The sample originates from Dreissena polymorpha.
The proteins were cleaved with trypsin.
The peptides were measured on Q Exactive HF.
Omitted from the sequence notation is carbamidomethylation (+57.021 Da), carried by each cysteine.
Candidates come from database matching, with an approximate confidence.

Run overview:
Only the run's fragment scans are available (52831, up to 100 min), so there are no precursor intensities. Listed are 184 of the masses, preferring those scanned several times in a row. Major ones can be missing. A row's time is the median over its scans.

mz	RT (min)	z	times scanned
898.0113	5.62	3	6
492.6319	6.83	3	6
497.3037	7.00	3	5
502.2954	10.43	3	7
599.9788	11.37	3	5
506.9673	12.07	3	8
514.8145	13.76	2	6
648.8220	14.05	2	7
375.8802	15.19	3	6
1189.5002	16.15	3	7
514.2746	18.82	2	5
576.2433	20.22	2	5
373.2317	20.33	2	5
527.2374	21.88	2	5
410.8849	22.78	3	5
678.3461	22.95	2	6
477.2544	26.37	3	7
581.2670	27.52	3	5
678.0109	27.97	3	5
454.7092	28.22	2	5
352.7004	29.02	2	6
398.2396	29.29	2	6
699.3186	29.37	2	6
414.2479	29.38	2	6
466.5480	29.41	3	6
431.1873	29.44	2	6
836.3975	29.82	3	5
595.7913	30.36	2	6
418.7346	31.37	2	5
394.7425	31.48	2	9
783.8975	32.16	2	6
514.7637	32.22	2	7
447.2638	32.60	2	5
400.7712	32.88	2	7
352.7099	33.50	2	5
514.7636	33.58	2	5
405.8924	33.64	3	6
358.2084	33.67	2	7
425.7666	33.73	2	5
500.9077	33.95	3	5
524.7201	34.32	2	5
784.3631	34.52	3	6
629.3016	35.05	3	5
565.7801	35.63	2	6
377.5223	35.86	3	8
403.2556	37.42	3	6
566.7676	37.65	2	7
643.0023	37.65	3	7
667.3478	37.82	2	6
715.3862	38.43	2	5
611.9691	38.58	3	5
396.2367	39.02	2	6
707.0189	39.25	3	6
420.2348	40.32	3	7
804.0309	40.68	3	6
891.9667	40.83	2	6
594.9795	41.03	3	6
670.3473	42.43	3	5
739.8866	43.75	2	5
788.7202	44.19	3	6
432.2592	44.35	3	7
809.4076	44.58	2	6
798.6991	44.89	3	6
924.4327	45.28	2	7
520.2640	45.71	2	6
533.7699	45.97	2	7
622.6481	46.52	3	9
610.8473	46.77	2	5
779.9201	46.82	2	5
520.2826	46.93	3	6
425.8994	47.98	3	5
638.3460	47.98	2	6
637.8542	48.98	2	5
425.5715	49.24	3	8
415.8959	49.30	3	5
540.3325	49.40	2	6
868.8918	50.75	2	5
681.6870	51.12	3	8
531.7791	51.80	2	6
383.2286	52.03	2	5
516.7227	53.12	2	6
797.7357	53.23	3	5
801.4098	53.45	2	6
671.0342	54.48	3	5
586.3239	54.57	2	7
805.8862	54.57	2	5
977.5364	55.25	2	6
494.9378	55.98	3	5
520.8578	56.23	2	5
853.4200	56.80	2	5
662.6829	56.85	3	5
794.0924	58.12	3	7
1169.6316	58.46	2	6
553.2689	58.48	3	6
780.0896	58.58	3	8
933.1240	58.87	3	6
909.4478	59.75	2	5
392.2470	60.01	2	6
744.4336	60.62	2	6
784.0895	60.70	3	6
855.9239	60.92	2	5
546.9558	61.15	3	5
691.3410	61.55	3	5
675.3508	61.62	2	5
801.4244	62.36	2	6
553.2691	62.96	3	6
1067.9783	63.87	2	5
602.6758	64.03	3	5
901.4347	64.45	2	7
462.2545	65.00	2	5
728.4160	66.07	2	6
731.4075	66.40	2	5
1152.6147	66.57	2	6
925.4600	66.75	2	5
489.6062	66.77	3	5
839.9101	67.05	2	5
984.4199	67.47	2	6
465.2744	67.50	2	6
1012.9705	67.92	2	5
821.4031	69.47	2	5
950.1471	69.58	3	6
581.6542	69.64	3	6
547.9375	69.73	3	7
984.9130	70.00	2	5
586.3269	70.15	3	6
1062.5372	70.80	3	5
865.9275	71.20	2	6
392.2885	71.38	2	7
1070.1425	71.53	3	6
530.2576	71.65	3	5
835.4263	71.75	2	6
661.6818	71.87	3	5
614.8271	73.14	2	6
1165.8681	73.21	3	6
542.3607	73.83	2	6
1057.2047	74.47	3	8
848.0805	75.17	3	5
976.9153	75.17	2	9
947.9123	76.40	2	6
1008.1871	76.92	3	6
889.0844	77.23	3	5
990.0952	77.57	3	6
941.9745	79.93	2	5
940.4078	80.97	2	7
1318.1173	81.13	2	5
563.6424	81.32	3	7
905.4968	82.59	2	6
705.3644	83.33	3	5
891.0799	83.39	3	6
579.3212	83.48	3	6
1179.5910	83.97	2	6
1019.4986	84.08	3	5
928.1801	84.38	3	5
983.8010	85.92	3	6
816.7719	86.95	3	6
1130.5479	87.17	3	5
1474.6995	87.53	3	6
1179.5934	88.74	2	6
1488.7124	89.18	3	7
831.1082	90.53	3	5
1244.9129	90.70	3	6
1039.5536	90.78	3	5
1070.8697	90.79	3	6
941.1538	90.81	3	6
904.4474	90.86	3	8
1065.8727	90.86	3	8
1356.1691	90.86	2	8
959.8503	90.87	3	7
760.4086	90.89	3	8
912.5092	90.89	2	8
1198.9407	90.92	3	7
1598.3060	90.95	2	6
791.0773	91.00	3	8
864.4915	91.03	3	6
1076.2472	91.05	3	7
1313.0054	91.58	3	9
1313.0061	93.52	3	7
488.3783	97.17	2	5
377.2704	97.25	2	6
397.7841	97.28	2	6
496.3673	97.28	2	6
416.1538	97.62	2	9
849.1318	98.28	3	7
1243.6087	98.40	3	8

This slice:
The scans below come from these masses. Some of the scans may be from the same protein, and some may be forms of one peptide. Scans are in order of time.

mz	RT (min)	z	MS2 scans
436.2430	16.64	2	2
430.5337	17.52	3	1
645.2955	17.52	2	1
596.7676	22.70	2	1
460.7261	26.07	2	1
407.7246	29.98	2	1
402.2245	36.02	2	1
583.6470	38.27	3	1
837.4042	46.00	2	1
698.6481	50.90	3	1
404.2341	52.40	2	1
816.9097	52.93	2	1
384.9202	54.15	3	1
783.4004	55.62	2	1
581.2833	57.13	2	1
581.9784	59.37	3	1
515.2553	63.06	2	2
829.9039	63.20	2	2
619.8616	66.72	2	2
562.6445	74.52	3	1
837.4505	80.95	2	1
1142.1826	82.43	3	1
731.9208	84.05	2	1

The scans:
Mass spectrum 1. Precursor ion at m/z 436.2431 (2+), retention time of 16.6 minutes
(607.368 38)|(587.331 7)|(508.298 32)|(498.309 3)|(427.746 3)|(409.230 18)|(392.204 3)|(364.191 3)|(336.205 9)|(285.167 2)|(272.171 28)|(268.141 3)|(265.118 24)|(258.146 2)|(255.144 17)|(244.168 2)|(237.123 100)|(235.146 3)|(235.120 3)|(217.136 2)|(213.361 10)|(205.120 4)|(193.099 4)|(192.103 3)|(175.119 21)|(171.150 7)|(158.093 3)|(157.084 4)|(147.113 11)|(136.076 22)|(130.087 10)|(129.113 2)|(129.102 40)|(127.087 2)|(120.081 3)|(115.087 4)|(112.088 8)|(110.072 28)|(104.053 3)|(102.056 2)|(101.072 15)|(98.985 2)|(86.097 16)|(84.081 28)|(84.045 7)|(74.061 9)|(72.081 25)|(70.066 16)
Marked peaks:
ion	m/z
y1 +R	175.12
y2 +P	272.17
y3 +H	409.23
y4 +V	508.30
y5 +V	607.37
b2 +TY	265.12
b3 +V	364.19
y1-NH3	158.09
y2-NH3	255.14
y3-NH3	392.20
a1	74.06
a2	237.12
internal-HP	235.12
internal-VVH	336.21
Imm-P	70.07
Imm-V	72.08
Imm-H	110.07
Imm-R-NH3	112.09
Imm-R	129.11
Imm-Y	136.08
Suggested sequence: TYVVHPR
How sure: 99%

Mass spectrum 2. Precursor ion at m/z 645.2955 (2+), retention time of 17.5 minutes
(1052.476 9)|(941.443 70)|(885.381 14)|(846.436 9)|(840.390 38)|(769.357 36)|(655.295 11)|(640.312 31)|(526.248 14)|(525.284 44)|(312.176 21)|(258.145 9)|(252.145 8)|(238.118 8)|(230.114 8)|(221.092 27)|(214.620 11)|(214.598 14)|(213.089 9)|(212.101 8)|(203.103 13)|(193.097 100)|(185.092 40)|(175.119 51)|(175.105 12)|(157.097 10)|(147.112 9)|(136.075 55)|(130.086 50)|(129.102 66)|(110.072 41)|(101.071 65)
Marked peaks:
ion	m/z
y1 +R	175.12
y2 +H	312.18
y4 +NV	525.28
y5 +D	640.31
y6 +E	769.36
y7 +A	840.39
y8 +T	941.44
b2 +GY	221.09
y9-NH3	1052.48
y9-H2O^2	526.25
a2	193.10
internal-QT-H2O	212.10
internal-QT	230.11
Imm-Q	101.07
Imm-H	110.07
Imm-Y	136.08
Suggested sequence: GYQTAEDNVHR
How sure: 99%

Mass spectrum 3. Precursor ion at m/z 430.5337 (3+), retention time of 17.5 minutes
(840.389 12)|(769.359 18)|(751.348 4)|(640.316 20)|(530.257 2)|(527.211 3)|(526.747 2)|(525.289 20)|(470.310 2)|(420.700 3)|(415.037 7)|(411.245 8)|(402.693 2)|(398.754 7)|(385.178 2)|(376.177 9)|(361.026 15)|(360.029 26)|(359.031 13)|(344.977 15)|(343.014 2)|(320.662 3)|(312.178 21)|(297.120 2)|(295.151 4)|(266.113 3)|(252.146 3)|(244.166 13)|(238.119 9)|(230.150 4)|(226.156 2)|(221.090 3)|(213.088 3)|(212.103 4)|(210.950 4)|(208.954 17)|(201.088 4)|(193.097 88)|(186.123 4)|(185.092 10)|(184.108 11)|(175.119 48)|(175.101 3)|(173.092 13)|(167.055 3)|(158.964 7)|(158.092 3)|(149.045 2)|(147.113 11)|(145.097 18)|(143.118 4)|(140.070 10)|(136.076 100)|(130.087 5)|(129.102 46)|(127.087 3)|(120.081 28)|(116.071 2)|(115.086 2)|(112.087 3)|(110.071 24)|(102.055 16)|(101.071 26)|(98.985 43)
Same neutral mass as scan 2, at another charge and at about the same time. Recurring here: scan 2's b2, y1, y2, y4, y5, y6 and y7.
Marked peaks:
ion	m/z
y1 +R	175.12
y2 +H	312.18
y3 +V	411.25
y4 +N	525.29
y5 +D	640.32
y5^2	320.66
y6 +E	769.36
y6^2	385.18
y7 +A	840.39
y7^2	420.70
b2 +GY	221.09
y1-NH3	158.09
y2-NH3	295.15
y6-H2O	751.35
y6-H2O^2	376.18
y9-NH3^2	526.75
a2	193.10
internal-TA-CO	145.10
internal-TA	173.09
internal-AE	201.09
Imm-Q	101.07
Imm-E	102.06
Imm-H	110.07
Imm-R-NH3	112.09
Imm-Y	136.08
Suggested sequence: GYQTAEDNVHR
How sure: 99%

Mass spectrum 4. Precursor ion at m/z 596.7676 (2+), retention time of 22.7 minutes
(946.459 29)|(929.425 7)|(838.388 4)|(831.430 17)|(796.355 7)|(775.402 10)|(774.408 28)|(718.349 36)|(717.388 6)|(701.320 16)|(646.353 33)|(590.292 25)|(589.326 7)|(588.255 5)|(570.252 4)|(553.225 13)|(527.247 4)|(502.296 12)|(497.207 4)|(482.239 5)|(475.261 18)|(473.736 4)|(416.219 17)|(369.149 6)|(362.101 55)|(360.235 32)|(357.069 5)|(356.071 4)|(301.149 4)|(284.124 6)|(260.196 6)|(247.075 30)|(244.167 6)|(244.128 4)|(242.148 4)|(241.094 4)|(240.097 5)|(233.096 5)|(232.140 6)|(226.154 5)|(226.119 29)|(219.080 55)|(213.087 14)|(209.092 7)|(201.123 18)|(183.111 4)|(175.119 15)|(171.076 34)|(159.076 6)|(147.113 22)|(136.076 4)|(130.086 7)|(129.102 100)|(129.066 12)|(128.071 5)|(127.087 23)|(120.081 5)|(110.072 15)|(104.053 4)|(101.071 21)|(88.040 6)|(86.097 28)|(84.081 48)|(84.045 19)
Marked peaks:
ion	m/z
y1 +R	175.12
y2 +G	232.14
y3 +K	360.24
y4 +D	475.26
y5 +D	590.29
y6 +Q	718.35
y7 +L	831.43
y7^2	416.22
y8 +D	946.46
y8^2	473.74
b2 +DM	247.08
b3 +D	362.10
y6-NH3	701.32
y8-NH3	929.43
a1	88.04
a2	219.08
prec-NH3^2	588.26
internal-LQ	242.15
internal-DK	244.13
internal-DKG	301.15
Imm-Q-NH3	84.05
Imm-K-NH3	84.08
Imm-L/I	86.10
Imm-Q	101.07
Imm-M	104.05
Suggested sequence: DMDLQDDKGR
How sure: 99%

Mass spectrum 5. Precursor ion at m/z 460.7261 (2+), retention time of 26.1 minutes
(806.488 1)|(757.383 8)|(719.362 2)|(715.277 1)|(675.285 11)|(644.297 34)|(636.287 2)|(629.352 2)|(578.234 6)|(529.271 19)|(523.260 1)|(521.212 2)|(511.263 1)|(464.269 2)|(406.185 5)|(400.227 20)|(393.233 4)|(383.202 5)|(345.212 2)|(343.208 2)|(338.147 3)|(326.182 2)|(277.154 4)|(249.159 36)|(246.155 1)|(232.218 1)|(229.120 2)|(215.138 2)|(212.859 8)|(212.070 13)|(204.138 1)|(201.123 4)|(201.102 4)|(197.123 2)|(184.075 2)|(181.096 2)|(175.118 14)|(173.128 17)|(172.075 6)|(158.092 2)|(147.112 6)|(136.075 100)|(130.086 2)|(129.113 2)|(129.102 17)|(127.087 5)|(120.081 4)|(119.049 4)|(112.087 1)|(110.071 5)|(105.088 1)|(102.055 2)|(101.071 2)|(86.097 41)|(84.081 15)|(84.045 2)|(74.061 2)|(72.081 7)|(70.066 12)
Marked peaks:
ion	m/z
y1 +R	175.12
y2 +A	246.16
y3 +P	343.21
y4 +G	400.23
y5 +E	529.27
y6 +D	644.30
y7 +L	757.38
b2 +YL	277.15
y1-NH3	158.09
y3-NH3	326.18
y4-NH3	383.20
y5-H2O	511.26
a2	249.16
Imm-P	70.07
Imm-E-H2O	84.05
Imm-L/I	86.10
Imm-E	102.06
Imm-R-NH3	112.09
Imm-R	129.11
Imm-Y	136.08
Suggested sequence: YLDEGPAR
How sure: 99%

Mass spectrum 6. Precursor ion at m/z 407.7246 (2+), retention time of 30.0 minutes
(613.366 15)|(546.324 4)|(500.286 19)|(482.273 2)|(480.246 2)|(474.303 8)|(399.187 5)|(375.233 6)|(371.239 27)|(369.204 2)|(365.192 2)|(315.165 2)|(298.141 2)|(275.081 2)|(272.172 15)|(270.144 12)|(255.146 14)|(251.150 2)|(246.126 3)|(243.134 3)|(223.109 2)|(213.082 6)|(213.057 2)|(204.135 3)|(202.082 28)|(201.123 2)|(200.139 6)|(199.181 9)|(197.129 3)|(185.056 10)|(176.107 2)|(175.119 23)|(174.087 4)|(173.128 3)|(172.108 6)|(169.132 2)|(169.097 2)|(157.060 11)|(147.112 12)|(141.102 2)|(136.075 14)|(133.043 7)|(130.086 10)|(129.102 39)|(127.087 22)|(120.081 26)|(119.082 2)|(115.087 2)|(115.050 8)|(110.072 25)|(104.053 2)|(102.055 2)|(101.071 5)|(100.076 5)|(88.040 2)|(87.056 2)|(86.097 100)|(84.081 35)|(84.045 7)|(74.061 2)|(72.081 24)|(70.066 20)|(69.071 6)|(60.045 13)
Marked peaks:
ion	m/z
y1 +R	175.12
y2 +P	272.17
y3 +V	371.24
y4 +E	500.29
y5 +L	613.37
b2 +SN	202.08
b3 +L	315.17
y2-NH3	255.15
y4-H2O	482.27
b2-NH3	185.06
b3-NH3	298.14
a1	60.05
a2	174.09
internal-VP-CO	169.13
internal-VP	197.13
internal-LE	243.13
Imm-P	70.07
Imm-V	72.08
Imm-E-H2O	84.05
Imm-L/I	86.10
Imm-N	87.06
Imm-E	102.06
Suggested sequence: SNLEVPR
How sure: 99%

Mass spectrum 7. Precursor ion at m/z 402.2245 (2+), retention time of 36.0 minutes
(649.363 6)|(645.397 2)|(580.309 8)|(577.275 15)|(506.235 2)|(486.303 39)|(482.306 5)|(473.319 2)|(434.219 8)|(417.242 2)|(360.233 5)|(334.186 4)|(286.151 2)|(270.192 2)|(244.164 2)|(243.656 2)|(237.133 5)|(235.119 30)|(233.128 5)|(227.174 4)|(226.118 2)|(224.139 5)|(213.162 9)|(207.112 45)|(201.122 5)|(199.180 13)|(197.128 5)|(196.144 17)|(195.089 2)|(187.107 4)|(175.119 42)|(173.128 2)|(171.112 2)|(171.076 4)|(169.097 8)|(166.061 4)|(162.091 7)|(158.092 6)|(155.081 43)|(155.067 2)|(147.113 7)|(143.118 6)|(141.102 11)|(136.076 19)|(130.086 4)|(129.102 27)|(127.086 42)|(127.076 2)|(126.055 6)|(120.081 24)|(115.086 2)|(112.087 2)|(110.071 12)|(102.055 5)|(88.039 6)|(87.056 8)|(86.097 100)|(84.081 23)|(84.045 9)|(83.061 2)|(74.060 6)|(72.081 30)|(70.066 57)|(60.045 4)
Marked peaks:
ion	m/z
y1 +R	175.12
y4 +PTL	486.30
y4^2	243.66
y5 +Y	649.36
b2 +GP	155.08
y1-NH3	158.09
y2-H2O	270.19
a2	127.09
Imm-P	70.07
Imm-T	74.06
Imm-L/I	86.10
Imm-R-NH3	112.09
Imm-Y	136.08
Suggested sequence: GPYPTLR
How sure: 60%

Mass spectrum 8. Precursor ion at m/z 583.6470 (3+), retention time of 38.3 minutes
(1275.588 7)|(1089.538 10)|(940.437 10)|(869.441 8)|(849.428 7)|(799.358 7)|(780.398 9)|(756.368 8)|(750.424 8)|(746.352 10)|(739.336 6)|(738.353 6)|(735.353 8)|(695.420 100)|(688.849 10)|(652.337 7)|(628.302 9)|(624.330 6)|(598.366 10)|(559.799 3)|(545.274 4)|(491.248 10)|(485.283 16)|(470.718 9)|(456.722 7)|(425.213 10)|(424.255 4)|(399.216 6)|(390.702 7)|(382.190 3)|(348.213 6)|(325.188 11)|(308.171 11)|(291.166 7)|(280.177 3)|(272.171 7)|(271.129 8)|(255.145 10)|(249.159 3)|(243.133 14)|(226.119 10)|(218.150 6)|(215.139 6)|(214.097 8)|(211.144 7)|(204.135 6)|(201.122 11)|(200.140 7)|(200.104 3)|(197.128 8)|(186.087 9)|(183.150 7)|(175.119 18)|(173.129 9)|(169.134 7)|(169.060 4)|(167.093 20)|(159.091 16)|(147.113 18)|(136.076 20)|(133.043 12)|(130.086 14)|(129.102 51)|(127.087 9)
Marked peaks:
ion	m/z
y1 +R	175.12
y2 +P	272.17
y4 +NV	485.28
y5 +L	598.37
y6 +P	695.42
y6^2	348.21
b6	652.34
b7 +Q	780.40
b7^2	390.70
b8 +C	940.44
b8^2	470.72
y2-NH3	255.15
b7-NH3^2	382.19
internal-HVA	308.17
internal-PLN	325.19
internal-PLNV	424.26
Imm-C(cam)	133.04
Suggested sequence: KSEHVAQCIPLNVPR selected as M+1
How sure: 99%

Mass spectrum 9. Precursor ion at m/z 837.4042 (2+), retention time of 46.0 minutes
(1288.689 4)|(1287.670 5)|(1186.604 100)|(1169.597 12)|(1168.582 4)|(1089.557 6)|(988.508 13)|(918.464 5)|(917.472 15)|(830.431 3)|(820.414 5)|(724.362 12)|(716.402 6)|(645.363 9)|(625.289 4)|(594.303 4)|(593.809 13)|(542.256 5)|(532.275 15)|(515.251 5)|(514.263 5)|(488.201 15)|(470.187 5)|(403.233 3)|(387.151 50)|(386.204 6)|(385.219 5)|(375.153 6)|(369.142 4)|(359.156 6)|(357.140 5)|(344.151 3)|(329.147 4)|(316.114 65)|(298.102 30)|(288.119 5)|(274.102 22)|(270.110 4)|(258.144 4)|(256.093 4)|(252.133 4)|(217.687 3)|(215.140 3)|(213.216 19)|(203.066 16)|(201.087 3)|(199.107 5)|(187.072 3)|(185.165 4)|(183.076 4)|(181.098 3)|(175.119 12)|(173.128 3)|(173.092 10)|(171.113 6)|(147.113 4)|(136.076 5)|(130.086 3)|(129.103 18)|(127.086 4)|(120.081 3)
Marked peaks:
ion	m/z
y1 +K	147.11
y3 +QQ	403.23
y4 +E	532.28
y5 +L	645.36
y6 +A	716.40
y7 +N	830.43
y8 +S	917.47
y9 +A	988.51
y10 +T	1089.56
y11 +P	1186.60
y11^2	593.81
y12 +T	1287.67
b2 +(ac)-AS	201.09
b3 +D	316.11
b4 +A	387.15
b5 +T	488.20
y1-H2O	129.10
y1-NH3	130.09
y2-NH3	258.14
y3-H2O	385.22
y3-NH3	386.20
y4-H2O	514.26
y4-NH3	515.25
y11-H2O	1168.58
y11-NH3	1169.60
b2-H2O	183.08
b3-H2O	298.10
b4-H2O	369.14
b5-H2O	470.19
a2	173.09
a3	288.12
a4	359.16
internal-TP-CO	171.11
internal-TP-H2O	181.10
internal-DA	187.07
internal-TP	199.11
internal-SD	203.07
internal-SDA-H2O	256.09
internal-SDA	274.10
internal-SDAT	375.15
internal-PTASNA	542.26
Suggested sequence: (ac)-ASDATPTASNALEQQK
How sure: 99%

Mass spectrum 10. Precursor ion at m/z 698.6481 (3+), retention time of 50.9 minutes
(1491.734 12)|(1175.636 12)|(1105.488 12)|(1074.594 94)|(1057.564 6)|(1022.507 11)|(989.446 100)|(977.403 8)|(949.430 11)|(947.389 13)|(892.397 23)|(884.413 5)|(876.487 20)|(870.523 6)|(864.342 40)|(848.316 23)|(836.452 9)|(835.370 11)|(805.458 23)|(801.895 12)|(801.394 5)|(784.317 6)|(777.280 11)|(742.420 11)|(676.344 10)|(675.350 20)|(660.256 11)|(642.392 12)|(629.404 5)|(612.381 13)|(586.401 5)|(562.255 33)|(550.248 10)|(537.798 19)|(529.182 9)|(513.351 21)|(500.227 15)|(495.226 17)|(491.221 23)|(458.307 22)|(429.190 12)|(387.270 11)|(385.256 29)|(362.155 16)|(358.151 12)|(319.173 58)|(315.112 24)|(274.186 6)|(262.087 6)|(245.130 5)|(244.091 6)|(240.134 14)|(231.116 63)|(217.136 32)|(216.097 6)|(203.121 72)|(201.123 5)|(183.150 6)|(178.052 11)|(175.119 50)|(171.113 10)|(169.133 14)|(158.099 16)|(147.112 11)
Marked peaks:
ion	m/z
y1 +R	175.12
y3 +GS	319.17
y5 +GD	491.22
y6 +A	562.26
y7 +L	675.35
y8 +C	835.37
y9 +G	892.40
y10 +P	989.45
y10^2	495.23
b3 +YGH	358.15
b4 +A	429.19
b5 +A	500.23
b6 +C	660.26
b8 +FG	864.34
b10 +LQ	1105.49
y11-H2O^2	550.25
internal-AGD	244.09
internal-PGC	315.11
Suggested sequence: YGHAACFGLQPGCLAGDGSR
How sure: 99%
Likely interfering peptide: MVMIQDSNTPTAYEKPLR, charge 3, m/z 698.68; its peaks: b2 231.12, b3 362.16, y3 385.26, y4 513.35, y5 642.39, y6 805.46, y9 1074.59, y10 1175.64

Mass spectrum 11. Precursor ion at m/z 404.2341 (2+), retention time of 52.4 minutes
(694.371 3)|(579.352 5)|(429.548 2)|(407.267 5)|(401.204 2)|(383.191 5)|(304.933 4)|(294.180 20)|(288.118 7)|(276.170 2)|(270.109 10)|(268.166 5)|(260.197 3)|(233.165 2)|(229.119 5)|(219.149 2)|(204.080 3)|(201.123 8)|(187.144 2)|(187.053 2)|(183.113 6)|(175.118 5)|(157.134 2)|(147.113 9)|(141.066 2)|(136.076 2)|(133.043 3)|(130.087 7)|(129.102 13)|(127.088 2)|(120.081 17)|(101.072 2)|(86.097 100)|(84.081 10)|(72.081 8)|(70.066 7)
Marked peaks:
ion	m/z
y1 +K	147.11
y2 +F	294.18
y3 +I	407.27
y5 +AT	579.35
y6 +D	694.37
b2 +LD	229.12
b4 +AT	401.20
y1-H2O	129.10
y1-NH3	130.09
y2-H2O	276.17
b4-H2O	383.19
a2	201.12
internal-DAT-H2O	270.11
internal-DAT	288.12
Imm-K-NH3	84.08
Imm-L/I	86.10
Imm-F	120.08
Suggested sequence: LDATIFK
How sure: 95%

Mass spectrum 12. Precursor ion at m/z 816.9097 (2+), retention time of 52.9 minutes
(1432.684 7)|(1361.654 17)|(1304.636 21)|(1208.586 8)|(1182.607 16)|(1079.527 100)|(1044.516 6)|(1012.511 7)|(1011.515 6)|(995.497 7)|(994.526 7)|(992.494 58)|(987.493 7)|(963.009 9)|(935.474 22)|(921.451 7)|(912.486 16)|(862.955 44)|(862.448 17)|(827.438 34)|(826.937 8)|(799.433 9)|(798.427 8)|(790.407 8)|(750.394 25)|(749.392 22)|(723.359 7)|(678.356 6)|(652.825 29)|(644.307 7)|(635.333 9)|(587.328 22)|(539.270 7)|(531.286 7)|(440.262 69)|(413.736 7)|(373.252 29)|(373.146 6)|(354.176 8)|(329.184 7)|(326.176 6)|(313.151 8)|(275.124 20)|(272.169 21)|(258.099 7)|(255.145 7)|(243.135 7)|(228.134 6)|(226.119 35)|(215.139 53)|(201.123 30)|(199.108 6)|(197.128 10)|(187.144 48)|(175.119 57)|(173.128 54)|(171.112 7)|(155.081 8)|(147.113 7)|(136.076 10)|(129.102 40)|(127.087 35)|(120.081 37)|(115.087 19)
Marked peaks:
ion	m/z
y1 +R	175.12
y2 +P	272.17
y4 +PA	440.26
y5 +F	587.33
y6 +Y	750.39
y8 +GQ	935.47
y9 +G	992.49
y10 +S	1079.53
y12 +PQ	1304.64
y12^2	652.83
y14 +AG	1432.68
b2 +SL	201.12
b4 +AG	329.18
b14	1361.65
y2-NH3	255.15
y12-NH3^2	644.31
a2	173.13
internal-GP-CO	127.09
internal-GP	155.08
internal-PQ	226.12
internal-PQS	313.15
internal-AGPQ	354.18
Imm-F	120.08
Imm-Y	136.08
Suggested sequence: SLAGPQSGGQYFPAPR
How sure: 99%

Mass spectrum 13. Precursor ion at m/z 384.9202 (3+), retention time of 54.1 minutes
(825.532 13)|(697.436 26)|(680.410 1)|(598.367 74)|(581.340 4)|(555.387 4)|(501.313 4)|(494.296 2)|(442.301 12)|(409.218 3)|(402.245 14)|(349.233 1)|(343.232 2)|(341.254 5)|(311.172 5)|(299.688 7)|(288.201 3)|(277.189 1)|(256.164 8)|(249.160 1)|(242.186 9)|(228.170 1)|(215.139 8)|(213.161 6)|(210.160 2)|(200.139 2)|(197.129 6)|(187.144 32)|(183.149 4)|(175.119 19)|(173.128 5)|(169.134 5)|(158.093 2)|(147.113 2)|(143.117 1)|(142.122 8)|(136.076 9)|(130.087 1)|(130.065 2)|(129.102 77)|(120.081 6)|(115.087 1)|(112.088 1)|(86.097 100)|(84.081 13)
Marked peaks:
ion	m/z
y1 +R	175.12
y2 +L	288.20
y3 +N	402.25
y4 +V	501.31
y5 +P	598.37
y5^2	299.69
y6 +V	697.44
y7 +K	825.53
b2 +IT	215.14
b5 +LKV	555.39
y1-NH3	158.09
y5-NH3	581.34
y6-NH3	680.41
b2-H2O	197.13
a2	187.14
internal-KV	228.17
internal-LK	242.19
internal-PVN	311.17
internal-LKV	341.25
internal-TLK	343.23
internal-TLKV	442.30
Imm-K-NH3	84.08
Imm-L/I	86.10
Imm-R-NH3	112.09
Suggested sequence: ITLKVPVNLR
How sure: 99%

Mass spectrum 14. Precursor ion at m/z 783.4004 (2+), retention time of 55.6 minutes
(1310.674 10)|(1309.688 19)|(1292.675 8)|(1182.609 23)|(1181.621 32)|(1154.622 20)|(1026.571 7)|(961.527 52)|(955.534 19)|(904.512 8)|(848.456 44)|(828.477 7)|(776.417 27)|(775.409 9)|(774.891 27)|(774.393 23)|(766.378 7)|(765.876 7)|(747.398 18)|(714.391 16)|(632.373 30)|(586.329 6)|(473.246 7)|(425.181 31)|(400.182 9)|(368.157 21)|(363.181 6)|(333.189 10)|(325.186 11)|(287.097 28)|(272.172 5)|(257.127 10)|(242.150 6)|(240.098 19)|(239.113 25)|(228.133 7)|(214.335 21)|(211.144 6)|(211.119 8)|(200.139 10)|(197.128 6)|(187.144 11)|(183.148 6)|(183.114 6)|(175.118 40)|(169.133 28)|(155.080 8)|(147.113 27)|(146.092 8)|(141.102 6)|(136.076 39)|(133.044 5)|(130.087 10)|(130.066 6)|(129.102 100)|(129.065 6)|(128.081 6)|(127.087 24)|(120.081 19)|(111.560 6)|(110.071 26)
Marked peaks:
ion	m/z
y1 +R	175.12
y3 +SA	333.19
y6 +SVL	632.37
y7 +D	747.40
y8 +T	848.46
y9 +L	961.53
y11 +GY	1181.62
y12 +Q	1309.69
b2 +QQ	257.13
b2-H2O	239.11
b2-NH3	240.10
b3-NH3	368.16
b4-NH3	425.18
prec-H2O^2	774.39
prec-NH3^2	774.89
Imm-Y	136.08
Suggested sequence: QQQGYLTDSVLSAR
How sure: 99%

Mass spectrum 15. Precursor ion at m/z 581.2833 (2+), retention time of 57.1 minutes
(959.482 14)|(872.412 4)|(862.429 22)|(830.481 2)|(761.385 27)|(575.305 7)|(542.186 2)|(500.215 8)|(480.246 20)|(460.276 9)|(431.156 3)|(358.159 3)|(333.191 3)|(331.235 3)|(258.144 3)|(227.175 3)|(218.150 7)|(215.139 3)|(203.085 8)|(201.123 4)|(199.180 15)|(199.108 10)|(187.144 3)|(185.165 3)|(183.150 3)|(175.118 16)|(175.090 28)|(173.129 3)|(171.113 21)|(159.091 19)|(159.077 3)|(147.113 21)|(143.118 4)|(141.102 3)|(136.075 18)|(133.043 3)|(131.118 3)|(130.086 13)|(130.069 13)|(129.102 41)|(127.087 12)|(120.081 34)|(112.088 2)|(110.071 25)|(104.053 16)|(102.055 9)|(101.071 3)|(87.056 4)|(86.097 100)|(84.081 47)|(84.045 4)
Marked peaks:
ion	m/z
y1 +K	147.11
y2 +A	218.15
y3 +L	331.24
y4 +E	460.28
y5 +D	575.31
y6 +W	761.39
y7 +T	862.43
y8 +P	959.48
y8^2	480.25
b2 +MA	203.09
y1-H2O	129.10
y1-NH3	130.09
y2-NH3	201.12
a2	175.09
internal-PT-CO	171.11
internal-PT	199.11
internal-DEL	358.16
internal-WDE	431.16
internal-PTWD	500.22
Imm-E-H2O	84.05
Imm-K-NH3	84.08
Imm-L/I	86.10
Imm-E	102.06
Imm-M	104.05
Imm-W	159.09
Suggested sequence: MAPTWDELAK
How sure: 99%

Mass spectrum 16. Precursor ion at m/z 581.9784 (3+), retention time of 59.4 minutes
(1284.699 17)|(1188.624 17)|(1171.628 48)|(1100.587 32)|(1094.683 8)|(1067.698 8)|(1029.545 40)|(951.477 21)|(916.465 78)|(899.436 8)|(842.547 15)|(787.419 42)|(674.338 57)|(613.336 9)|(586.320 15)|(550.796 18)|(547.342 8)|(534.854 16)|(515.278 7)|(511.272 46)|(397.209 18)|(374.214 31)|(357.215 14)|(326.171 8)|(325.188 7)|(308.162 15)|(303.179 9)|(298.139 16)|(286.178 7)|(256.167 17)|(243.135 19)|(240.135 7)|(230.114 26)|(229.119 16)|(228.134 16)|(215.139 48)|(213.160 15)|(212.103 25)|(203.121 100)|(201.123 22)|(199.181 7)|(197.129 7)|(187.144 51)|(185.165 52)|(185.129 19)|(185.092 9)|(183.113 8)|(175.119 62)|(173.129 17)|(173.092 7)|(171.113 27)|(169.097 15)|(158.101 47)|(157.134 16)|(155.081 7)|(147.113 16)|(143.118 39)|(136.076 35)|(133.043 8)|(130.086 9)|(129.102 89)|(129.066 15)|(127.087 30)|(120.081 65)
Marked peaks:
ion	m/z
y1 +R	175.12
y2 +Q	303.18
y3 +A	374.21
y4 +H	511.27
y5 +Y	674.34
y6 +L	787.42
y7 +E	916.47
y8 +I	1029.55
y8^2	515.28
y9 +A	1100.59
y9^2	550.80
y10 +A	1171.63
y10^2	586.32
y11 +I	1284.70
y7-NH3	899.44
a2	203.12
internal-IA-CO	157.13
internal-IA	185.13
internal-TI-CO	187.14
internal-TI-H2O	197.13
internal-QT-H2O	212.10
internal-TI	215.14
internal-VQ	228.13
internal-QT	230.11
internal-IE	243.14
internal-IAA	256.17
internal-TIA	286.18
internal-TIAA	357.22
Imm-Y	136.08
Suggested sequence: MVQTIAAIELYHAQR
How sure: 99%

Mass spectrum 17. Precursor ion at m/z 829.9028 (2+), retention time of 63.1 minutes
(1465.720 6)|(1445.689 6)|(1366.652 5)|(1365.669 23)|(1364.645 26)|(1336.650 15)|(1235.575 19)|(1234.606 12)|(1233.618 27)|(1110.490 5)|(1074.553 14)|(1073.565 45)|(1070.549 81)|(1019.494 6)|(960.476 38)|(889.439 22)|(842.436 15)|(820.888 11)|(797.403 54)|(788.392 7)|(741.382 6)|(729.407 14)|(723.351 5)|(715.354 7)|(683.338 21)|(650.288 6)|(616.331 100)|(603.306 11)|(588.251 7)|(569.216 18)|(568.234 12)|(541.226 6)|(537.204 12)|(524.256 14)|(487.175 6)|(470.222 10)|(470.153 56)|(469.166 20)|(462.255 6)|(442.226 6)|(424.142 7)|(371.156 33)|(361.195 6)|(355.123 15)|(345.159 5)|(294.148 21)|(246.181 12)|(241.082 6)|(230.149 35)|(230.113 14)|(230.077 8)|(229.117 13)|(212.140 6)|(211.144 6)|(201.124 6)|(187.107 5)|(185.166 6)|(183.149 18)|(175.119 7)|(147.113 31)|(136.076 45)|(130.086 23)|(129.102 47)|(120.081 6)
Marked peaks:
ion	m/z
y1 +K	147.11
y2 +V	246.18
y4 +TD	462.26
y6 +PG	616.33
y7 +L	729.41
y8 +C	889.44
y9 +A	960.48
y10 +L	1073.57
b4	487.18
y1-H2O	129.10
y1-NH3	130.09
b2-NH3	241.08
b3-NH3	355.12
b4-H2O	469.17
b4-NH3	470.15
b5-H2O	568.23
b5-NH3	569.22
a2	230.11
prec-H2O^2	820.89
internal-LAC	345.16
internal-PGTD	371.16
internal-NDVL	442.23
internal-PGTDV	470.22
Suggested sequence: QENDVLACLPGTDVK
How sure: 99%
Likely interfering peptide: LDLAGRDLTDYMM(ox)K, charge 2, m/z 829.40; its peaks: b2 229.12, y2 294.15, y4 588.25, b7 741.38, b10 1070.55, b12 1364.65

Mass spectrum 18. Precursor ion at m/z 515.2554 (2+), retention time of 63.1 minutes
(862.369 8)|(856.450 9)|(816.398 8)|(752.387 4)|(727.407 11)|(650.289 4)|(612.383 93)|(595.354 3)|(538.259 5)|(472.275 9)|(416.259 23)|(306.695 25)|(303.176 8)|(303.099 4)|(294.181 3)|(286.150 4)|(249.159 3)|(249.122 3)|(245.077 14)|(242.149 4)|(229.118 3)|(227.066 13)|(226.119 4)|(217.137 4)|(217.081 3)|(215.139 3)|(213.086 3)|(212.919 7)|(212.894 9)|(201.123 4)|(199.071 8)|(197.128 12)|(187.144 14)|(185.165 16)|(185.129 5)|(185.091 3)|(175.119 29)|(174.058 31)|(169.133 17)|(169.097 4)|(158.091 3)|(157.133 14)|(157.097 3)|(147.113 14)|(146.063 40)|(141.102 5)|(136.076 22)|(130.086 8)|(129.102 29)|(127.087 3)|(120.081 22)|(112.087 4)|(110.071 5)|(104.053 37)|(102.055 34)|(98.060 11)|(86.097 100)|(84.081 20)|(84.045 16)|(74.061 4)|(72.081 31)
Marked peaks:
ion	m/z
y1 +R	175.12
y2 +Q	303.18
y3 +L	416.26
y5 +PV	612.38
y5^2	306.70
y6 +D	727.41
y7 +E	856.45
b1 +(ac)-M	174.06
b2 +E	303.10
y1-NH3	158.09
y2-NH3	286.15
y5-NH3	595.35
a1	146.06
internal-PV-CO	169.13
internal-DP-CO	185.09
internal-PV	197.13
internal-DP	213.09
internal-ED-CO	217.08
internal-ED-H2O	227.07
internal-LQ	242.15
internal-ED	245.08
Imm-V	72.08
Imm-E-H2O	84.05
Imm-L/I	86.10
Imm-E	102.06
Imm-M	104.05
Imm-R-NH3	112.09
Suggested sequence: (ac)-MEDPVLQR
How sure: 99%

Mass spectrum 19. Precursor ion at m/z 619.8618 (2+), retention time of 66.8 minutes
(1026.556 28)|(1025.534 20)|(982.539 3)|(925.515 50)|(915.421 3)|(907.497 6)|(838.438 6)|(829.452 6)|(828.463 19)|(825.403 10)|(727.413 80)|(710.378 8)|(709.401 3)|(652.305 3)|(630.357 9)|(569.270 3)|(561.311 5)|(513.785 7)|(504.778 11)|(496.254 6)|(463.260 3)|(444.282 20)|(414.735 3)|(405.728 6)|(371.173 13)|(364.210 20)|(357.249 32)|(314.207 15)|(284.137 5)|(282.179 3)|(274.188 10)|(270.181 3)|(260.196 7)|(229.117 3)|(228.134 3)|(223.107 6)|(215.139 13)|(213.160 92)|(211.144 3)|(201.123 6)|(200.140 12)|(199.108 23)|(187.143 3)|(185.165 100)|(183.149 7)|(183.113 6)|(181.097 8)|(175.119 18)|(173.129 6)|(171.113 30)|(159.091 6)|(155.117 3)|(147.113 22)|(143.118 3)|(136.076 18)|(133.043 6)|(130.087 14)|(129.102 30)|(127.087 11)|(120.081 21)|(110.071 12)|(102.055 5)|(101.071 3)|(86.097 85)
Marked peaks:
ion	m/z
y1 +K	147.11
y2 +L	260.20
y3 +P	357.25
y4 +S	444.28
y5 +W	630.36
y6 +P	727.41
y6^2	364.21
y7 +T	828.46
y7^2	414.74
y8 +P	925.52
y8^2	463.26
y9 +T	1026.56
y9^2	513.79
b2 +VL	213.16
b3 +T	314.21
y1-H2O	129.10
y1-NH3	130.09
y6-H2O	709.40
y7-H2O^2	405.73
y8-H2O	907.50
y9-H2O^2	504.78
a2	185.17
internal-TP-CO	171.11
internal-TP-H2O	181.10
internal-PL-CO	183.15
internal-LT-CO	187.14
internal-TP	199.11
internal-PL	211.14
internal-LT	215.14
internal-PW	284.14
internal-PWS	371.17
internal-PTPWS	569.27
Imm-L/I	86.10
Imm-W	159.09
Suggested sequence: VLTPTPWSPLK
How sure: 99%

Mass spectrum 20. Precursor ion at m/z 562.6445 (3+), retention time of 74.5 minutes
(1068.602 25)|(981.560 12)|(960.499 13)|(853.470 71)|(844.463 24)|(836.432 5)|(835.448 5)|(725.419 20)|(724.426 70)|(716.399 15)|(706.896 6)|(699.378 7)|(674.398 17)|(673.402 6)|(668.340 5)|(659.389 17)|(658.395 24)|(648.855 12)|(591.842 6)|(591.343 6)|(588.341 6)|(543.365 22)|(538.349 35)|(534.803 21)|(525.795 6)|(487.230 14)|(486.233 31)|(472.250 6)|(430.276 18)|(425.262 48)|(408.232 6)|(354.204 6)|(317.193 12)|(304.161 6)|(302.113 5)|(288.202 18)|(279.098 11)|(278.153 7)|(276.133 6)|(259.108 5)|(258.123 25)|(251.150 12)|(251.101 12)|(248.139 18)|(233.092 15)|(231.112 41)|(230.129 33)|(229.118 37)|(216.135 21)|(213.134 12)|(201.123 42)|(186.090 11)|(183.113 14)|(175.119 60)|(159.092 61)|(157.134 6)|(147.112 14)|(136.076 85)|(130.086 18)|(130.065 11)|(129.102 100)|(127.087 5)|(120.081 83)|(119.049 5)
Marked peaks:
ion	m/z
y1 +R	175.12
y2 +L	288.20
y3 +H	425.26
y3^2	213.13
y4 +L	538.35
y5 +W	724.43
y6 +E	853.47
y7 +K	981.56
y8 +S	1068.60
y8^2	534.80
y9^2 +L	591.34
y10^2 +D	648.86
b2 +QF	276.13
y3-NH3	408.23
y5-NH3^2	354.20
y6-H2O	835.45
y6-NH3	836.43
y8-H2O^2	525.80
b2-H2O	258.12
b2-NH3	259.11
b4-H2O	486.23
b8-H2O^2	472.25
a2	248.14
internal-LS-H2O	183.11
internal-LS	201.12
internal-SK	216.14
internal-LD	229.12
internal-LH	251.15
Imm-F	120.08
Imm-W	159.09
y9^2 M+1	591.84
Suggested sequence: QFLDLSKEWLHLR selected as M+1
How sure: 99%

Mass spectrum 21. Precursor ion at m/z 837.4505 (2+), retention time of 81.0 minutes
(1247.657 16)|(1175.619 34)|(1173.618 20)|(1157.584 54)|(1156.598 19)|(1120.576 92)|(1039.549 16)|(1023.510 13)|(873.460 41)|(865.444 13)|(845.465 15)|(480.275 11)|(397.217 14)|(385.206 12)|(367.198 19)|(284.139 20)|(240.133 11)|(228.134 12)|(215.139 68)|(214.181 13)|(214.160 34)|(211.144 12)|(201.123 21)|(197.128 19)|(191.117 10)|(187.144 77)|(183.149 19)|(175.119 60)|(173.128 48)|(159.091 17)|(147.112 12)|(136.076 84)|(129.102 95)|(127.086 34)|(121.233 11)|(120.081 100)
Marked peaks: nothing assigned
Suggested sequence: not identified

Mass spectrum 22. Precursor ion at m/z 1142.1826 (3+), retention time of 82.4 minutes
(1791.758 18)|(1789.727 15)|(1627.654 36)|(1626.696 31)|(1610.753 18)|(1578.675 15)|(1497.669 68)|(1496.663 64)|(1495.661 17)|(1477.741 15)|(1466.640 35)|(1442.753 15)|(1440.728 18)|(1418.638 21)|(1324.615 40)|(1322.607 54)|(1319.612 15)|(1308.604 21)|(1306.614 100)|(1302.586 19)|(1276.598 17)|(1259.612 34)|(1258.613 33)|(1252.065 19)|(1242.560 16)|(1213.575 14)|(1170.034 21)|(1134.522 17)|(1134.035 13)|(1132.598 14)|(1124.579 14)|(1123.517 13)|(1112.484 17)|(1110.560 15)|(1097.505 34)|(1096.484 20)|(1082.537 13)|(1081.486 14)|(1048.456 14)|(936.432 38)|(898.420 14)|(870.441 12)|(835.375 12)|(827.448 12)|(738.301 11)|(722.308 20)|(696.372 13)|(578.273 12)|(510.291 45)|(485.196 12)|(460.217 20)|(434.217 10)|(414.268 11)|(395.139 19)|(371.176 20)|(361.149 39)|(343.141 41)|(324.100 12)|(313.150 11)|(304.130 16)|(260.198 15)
Marked peaks:
ion	m/z
y3 +MQR	434.22
y5 +CQ	722.31
y6 +L	835.38
y7 +T	936.43
y8 +C	1096.48
y10 +PL	1306.61
y11 +C	1466.64
y12 +C	1626.70
y13 +Y	1789.73
b9	827.45
b11 +CM(ox)	1134.52
y7-NH3^2	460.22
b8-H2O	696.37
internal-CPL	371.18
Suggested sequence: TLGGIQGSICM(ox)DSIALYCCPLCTLCQMQR selected as M+2
How sure: 90%

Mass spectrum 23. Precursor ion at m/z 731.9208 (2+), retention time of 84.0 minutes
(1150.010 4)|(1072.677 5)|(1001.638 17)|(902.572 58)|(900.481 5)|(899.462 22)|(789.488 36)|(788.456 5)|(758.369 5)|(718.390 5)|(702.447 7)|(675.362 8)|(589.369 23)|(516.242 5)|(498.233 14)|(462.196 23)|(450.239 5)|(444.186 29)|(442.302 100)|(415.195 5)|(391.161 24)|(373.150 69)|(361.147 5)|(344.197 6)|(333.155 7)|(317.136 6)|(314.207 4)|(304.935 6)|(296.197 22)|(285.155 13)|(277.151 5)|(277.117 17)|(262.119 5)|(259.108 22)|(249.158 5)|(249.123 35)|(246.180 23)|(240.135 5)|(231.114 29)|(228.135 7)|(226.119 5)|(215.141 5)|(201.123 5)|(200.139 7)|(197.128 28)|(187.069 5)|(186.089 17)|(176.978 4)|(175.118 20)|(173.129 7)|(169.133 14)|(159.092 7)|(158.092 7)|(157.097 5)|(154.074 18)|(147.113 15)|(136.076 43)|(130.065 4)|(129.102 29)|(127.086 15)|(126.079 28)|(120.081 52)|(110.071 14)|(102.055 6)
Marked peaks:
ion	m/z
y1 +K	147.11
y2 +V	246.18
y4 +PV	442.30
y5 +F	589.37
y6 +I	702.45
y7 +S	789.49
y8 +L	902.57
y9 +V	1001.64
y10 +A	1072.68
b2 +EF	277.12
b3 +N	391.16
b4 +A	462.20
y1-H2O	129.10
b2-H2O	259.11
b3-H2O	373.15
b4-H2O	444.19
a1	102.06
a2	249.12
internal-NA-CO	158.09
internal-PV-CO	169.13
internal-LS-CO	173.13
internal-NA	186.09
internal-PV	197.13
internal-LS	201.12
internal-FN	262.12
internal-NAV	285.16
internal-PVV	296.20
internal-LSI	314.21
internal-FNA	333.16
internal-FPV	344.20
Imm-F	120.08
Suggested sequence: EFNAVLSIFPVVK
How sure: 99%

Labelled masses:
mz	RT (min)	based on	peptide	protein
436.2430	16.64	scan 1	TYVVHPR	NIPSNAP domain-containing protein (A0A9D4ITY3)
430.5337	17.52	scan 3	GYQTAEDNVHR	Uncharacterized protein (A0A9D4ID56)
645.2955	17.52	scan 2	GYQTAEDNVHR	Uncharacterized protein (A0A9D4ID56)
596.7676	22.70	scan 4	DMDLQDDKGR	Heat shock 70 kDa protein (A0A9D4KMT0)
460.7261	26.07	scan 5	YLDEGPAR	Regulator of G-protein signaling 7 (A0A9D4M6N8)
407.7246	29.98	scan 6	SNLEVPR	Regulator of G-protein signaling 7 (A0A9D4M6N8)
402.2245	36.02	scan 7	GPYPTLR (uncertain)	Thioredoxin domain-containing protein (A0A9D4DIH0), if the peptide is right
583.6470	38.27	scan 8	KSEHVAQCIPLNVPR selected as M+1	Regulator of G-protein signaling 7 (A0A9D4M6N8)
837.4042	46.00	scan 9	(ac)-ASDATPTASNALEQQK	Uncharacterized protein (A0A9D4ID56)
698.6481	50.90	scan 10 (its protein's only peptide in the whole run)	YGHAACFGLQPGCLAGDGSR	Peptidase M3A/M3B catalytic domain-containing protein (A0A9D4G236) (rests on one peptide)
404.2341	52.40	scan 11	LDATIFK	Heat shock 70 kDa protein (A0A9D4KMT0)
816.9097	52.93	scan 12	SLAGPQSGGQYFPAPR	K Homology domain-containing protein (A0A9D4G8X1)
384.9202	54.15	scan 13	ITLKVPVNLR	Heat shock 70 kDa protein (A0A9D4KMT0)
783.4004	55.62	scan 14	QQQGYLTDSVLSAR	K Homology domain-containing protein (A0A9D4G8X1)
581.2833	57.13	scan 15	MAPTWDELAK	Thioredoxin domain-containing protein (A0A9D4DIH0)
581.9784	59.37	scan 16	MVQTIAAIELYHAQR	Uncharacterized protein (A0A9D4ID56)
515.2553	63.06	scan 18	(ac)-MEDPVLQR	Phosphoglucomutase (A0A9D4KQ52)
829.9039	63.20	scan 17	QENDVLACLPGTDVK	NIPSNAP domain-containing protein (A0A9D4ITY3)
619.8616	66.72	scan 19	VLTPTPWSPLK	NIPSNAP domain-containing protein (A0A9D4ITY3)
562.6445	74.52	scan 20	QFLDLSKEWLHLR selected as M+1	NIPSNAP domain-containing protein (A0A9D4ITY3)
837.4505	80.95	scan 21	unassigned	-
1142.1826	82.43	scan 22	TLGGIQGSICM(ox)DSIALYCCPLCTLCQMQR selected as M+2	Cornifelin (A0A9D4CPW3)
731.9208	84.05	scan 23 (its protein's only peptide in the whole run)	EFNAVLSIFPVVK	Exocyst complex component 7 (A0A9D4RK87) (rests on one peptide)

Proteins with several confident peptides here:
- Scans 1, 17, 19 and 20: 4 peptides of NIPSNAP domain-containing protein (DPMN_162890, A0A9D4ITY3). These scans cover residues 39-45, 49-61, 122-136 and 218-228 of its 228 residues.
- Scans 2, 3, 9 and 16: 3 peptides of Uncharacterized protein (DPMN_190471, A0A9D4ID56). These scans cover residues 2-32 and 221-231 of its 398 residues.
- Scans 4, 11 and 13: 3 peptides of Heat shock 70 kDa protein (DPMN_116257, A0A9D4KMT0). These scans cover residues 115-124, 318-327 and 360-366 of its 584 residues.
- Scans 5, 6 and 8: 3 peptides of Regulator of G-protein signaling 7 (DPMN_034342, A0A9D4M6N8). These scans cover residues 202-209, 525-531 and 545-559 of its 570 residues.
- Scans 12 and 14: 2 peptides of K Homology domain-containing protein (DPMN_139312, A0A9D4G8X1). These scans cover residues 131-146 and 211-224 of its 455 residues.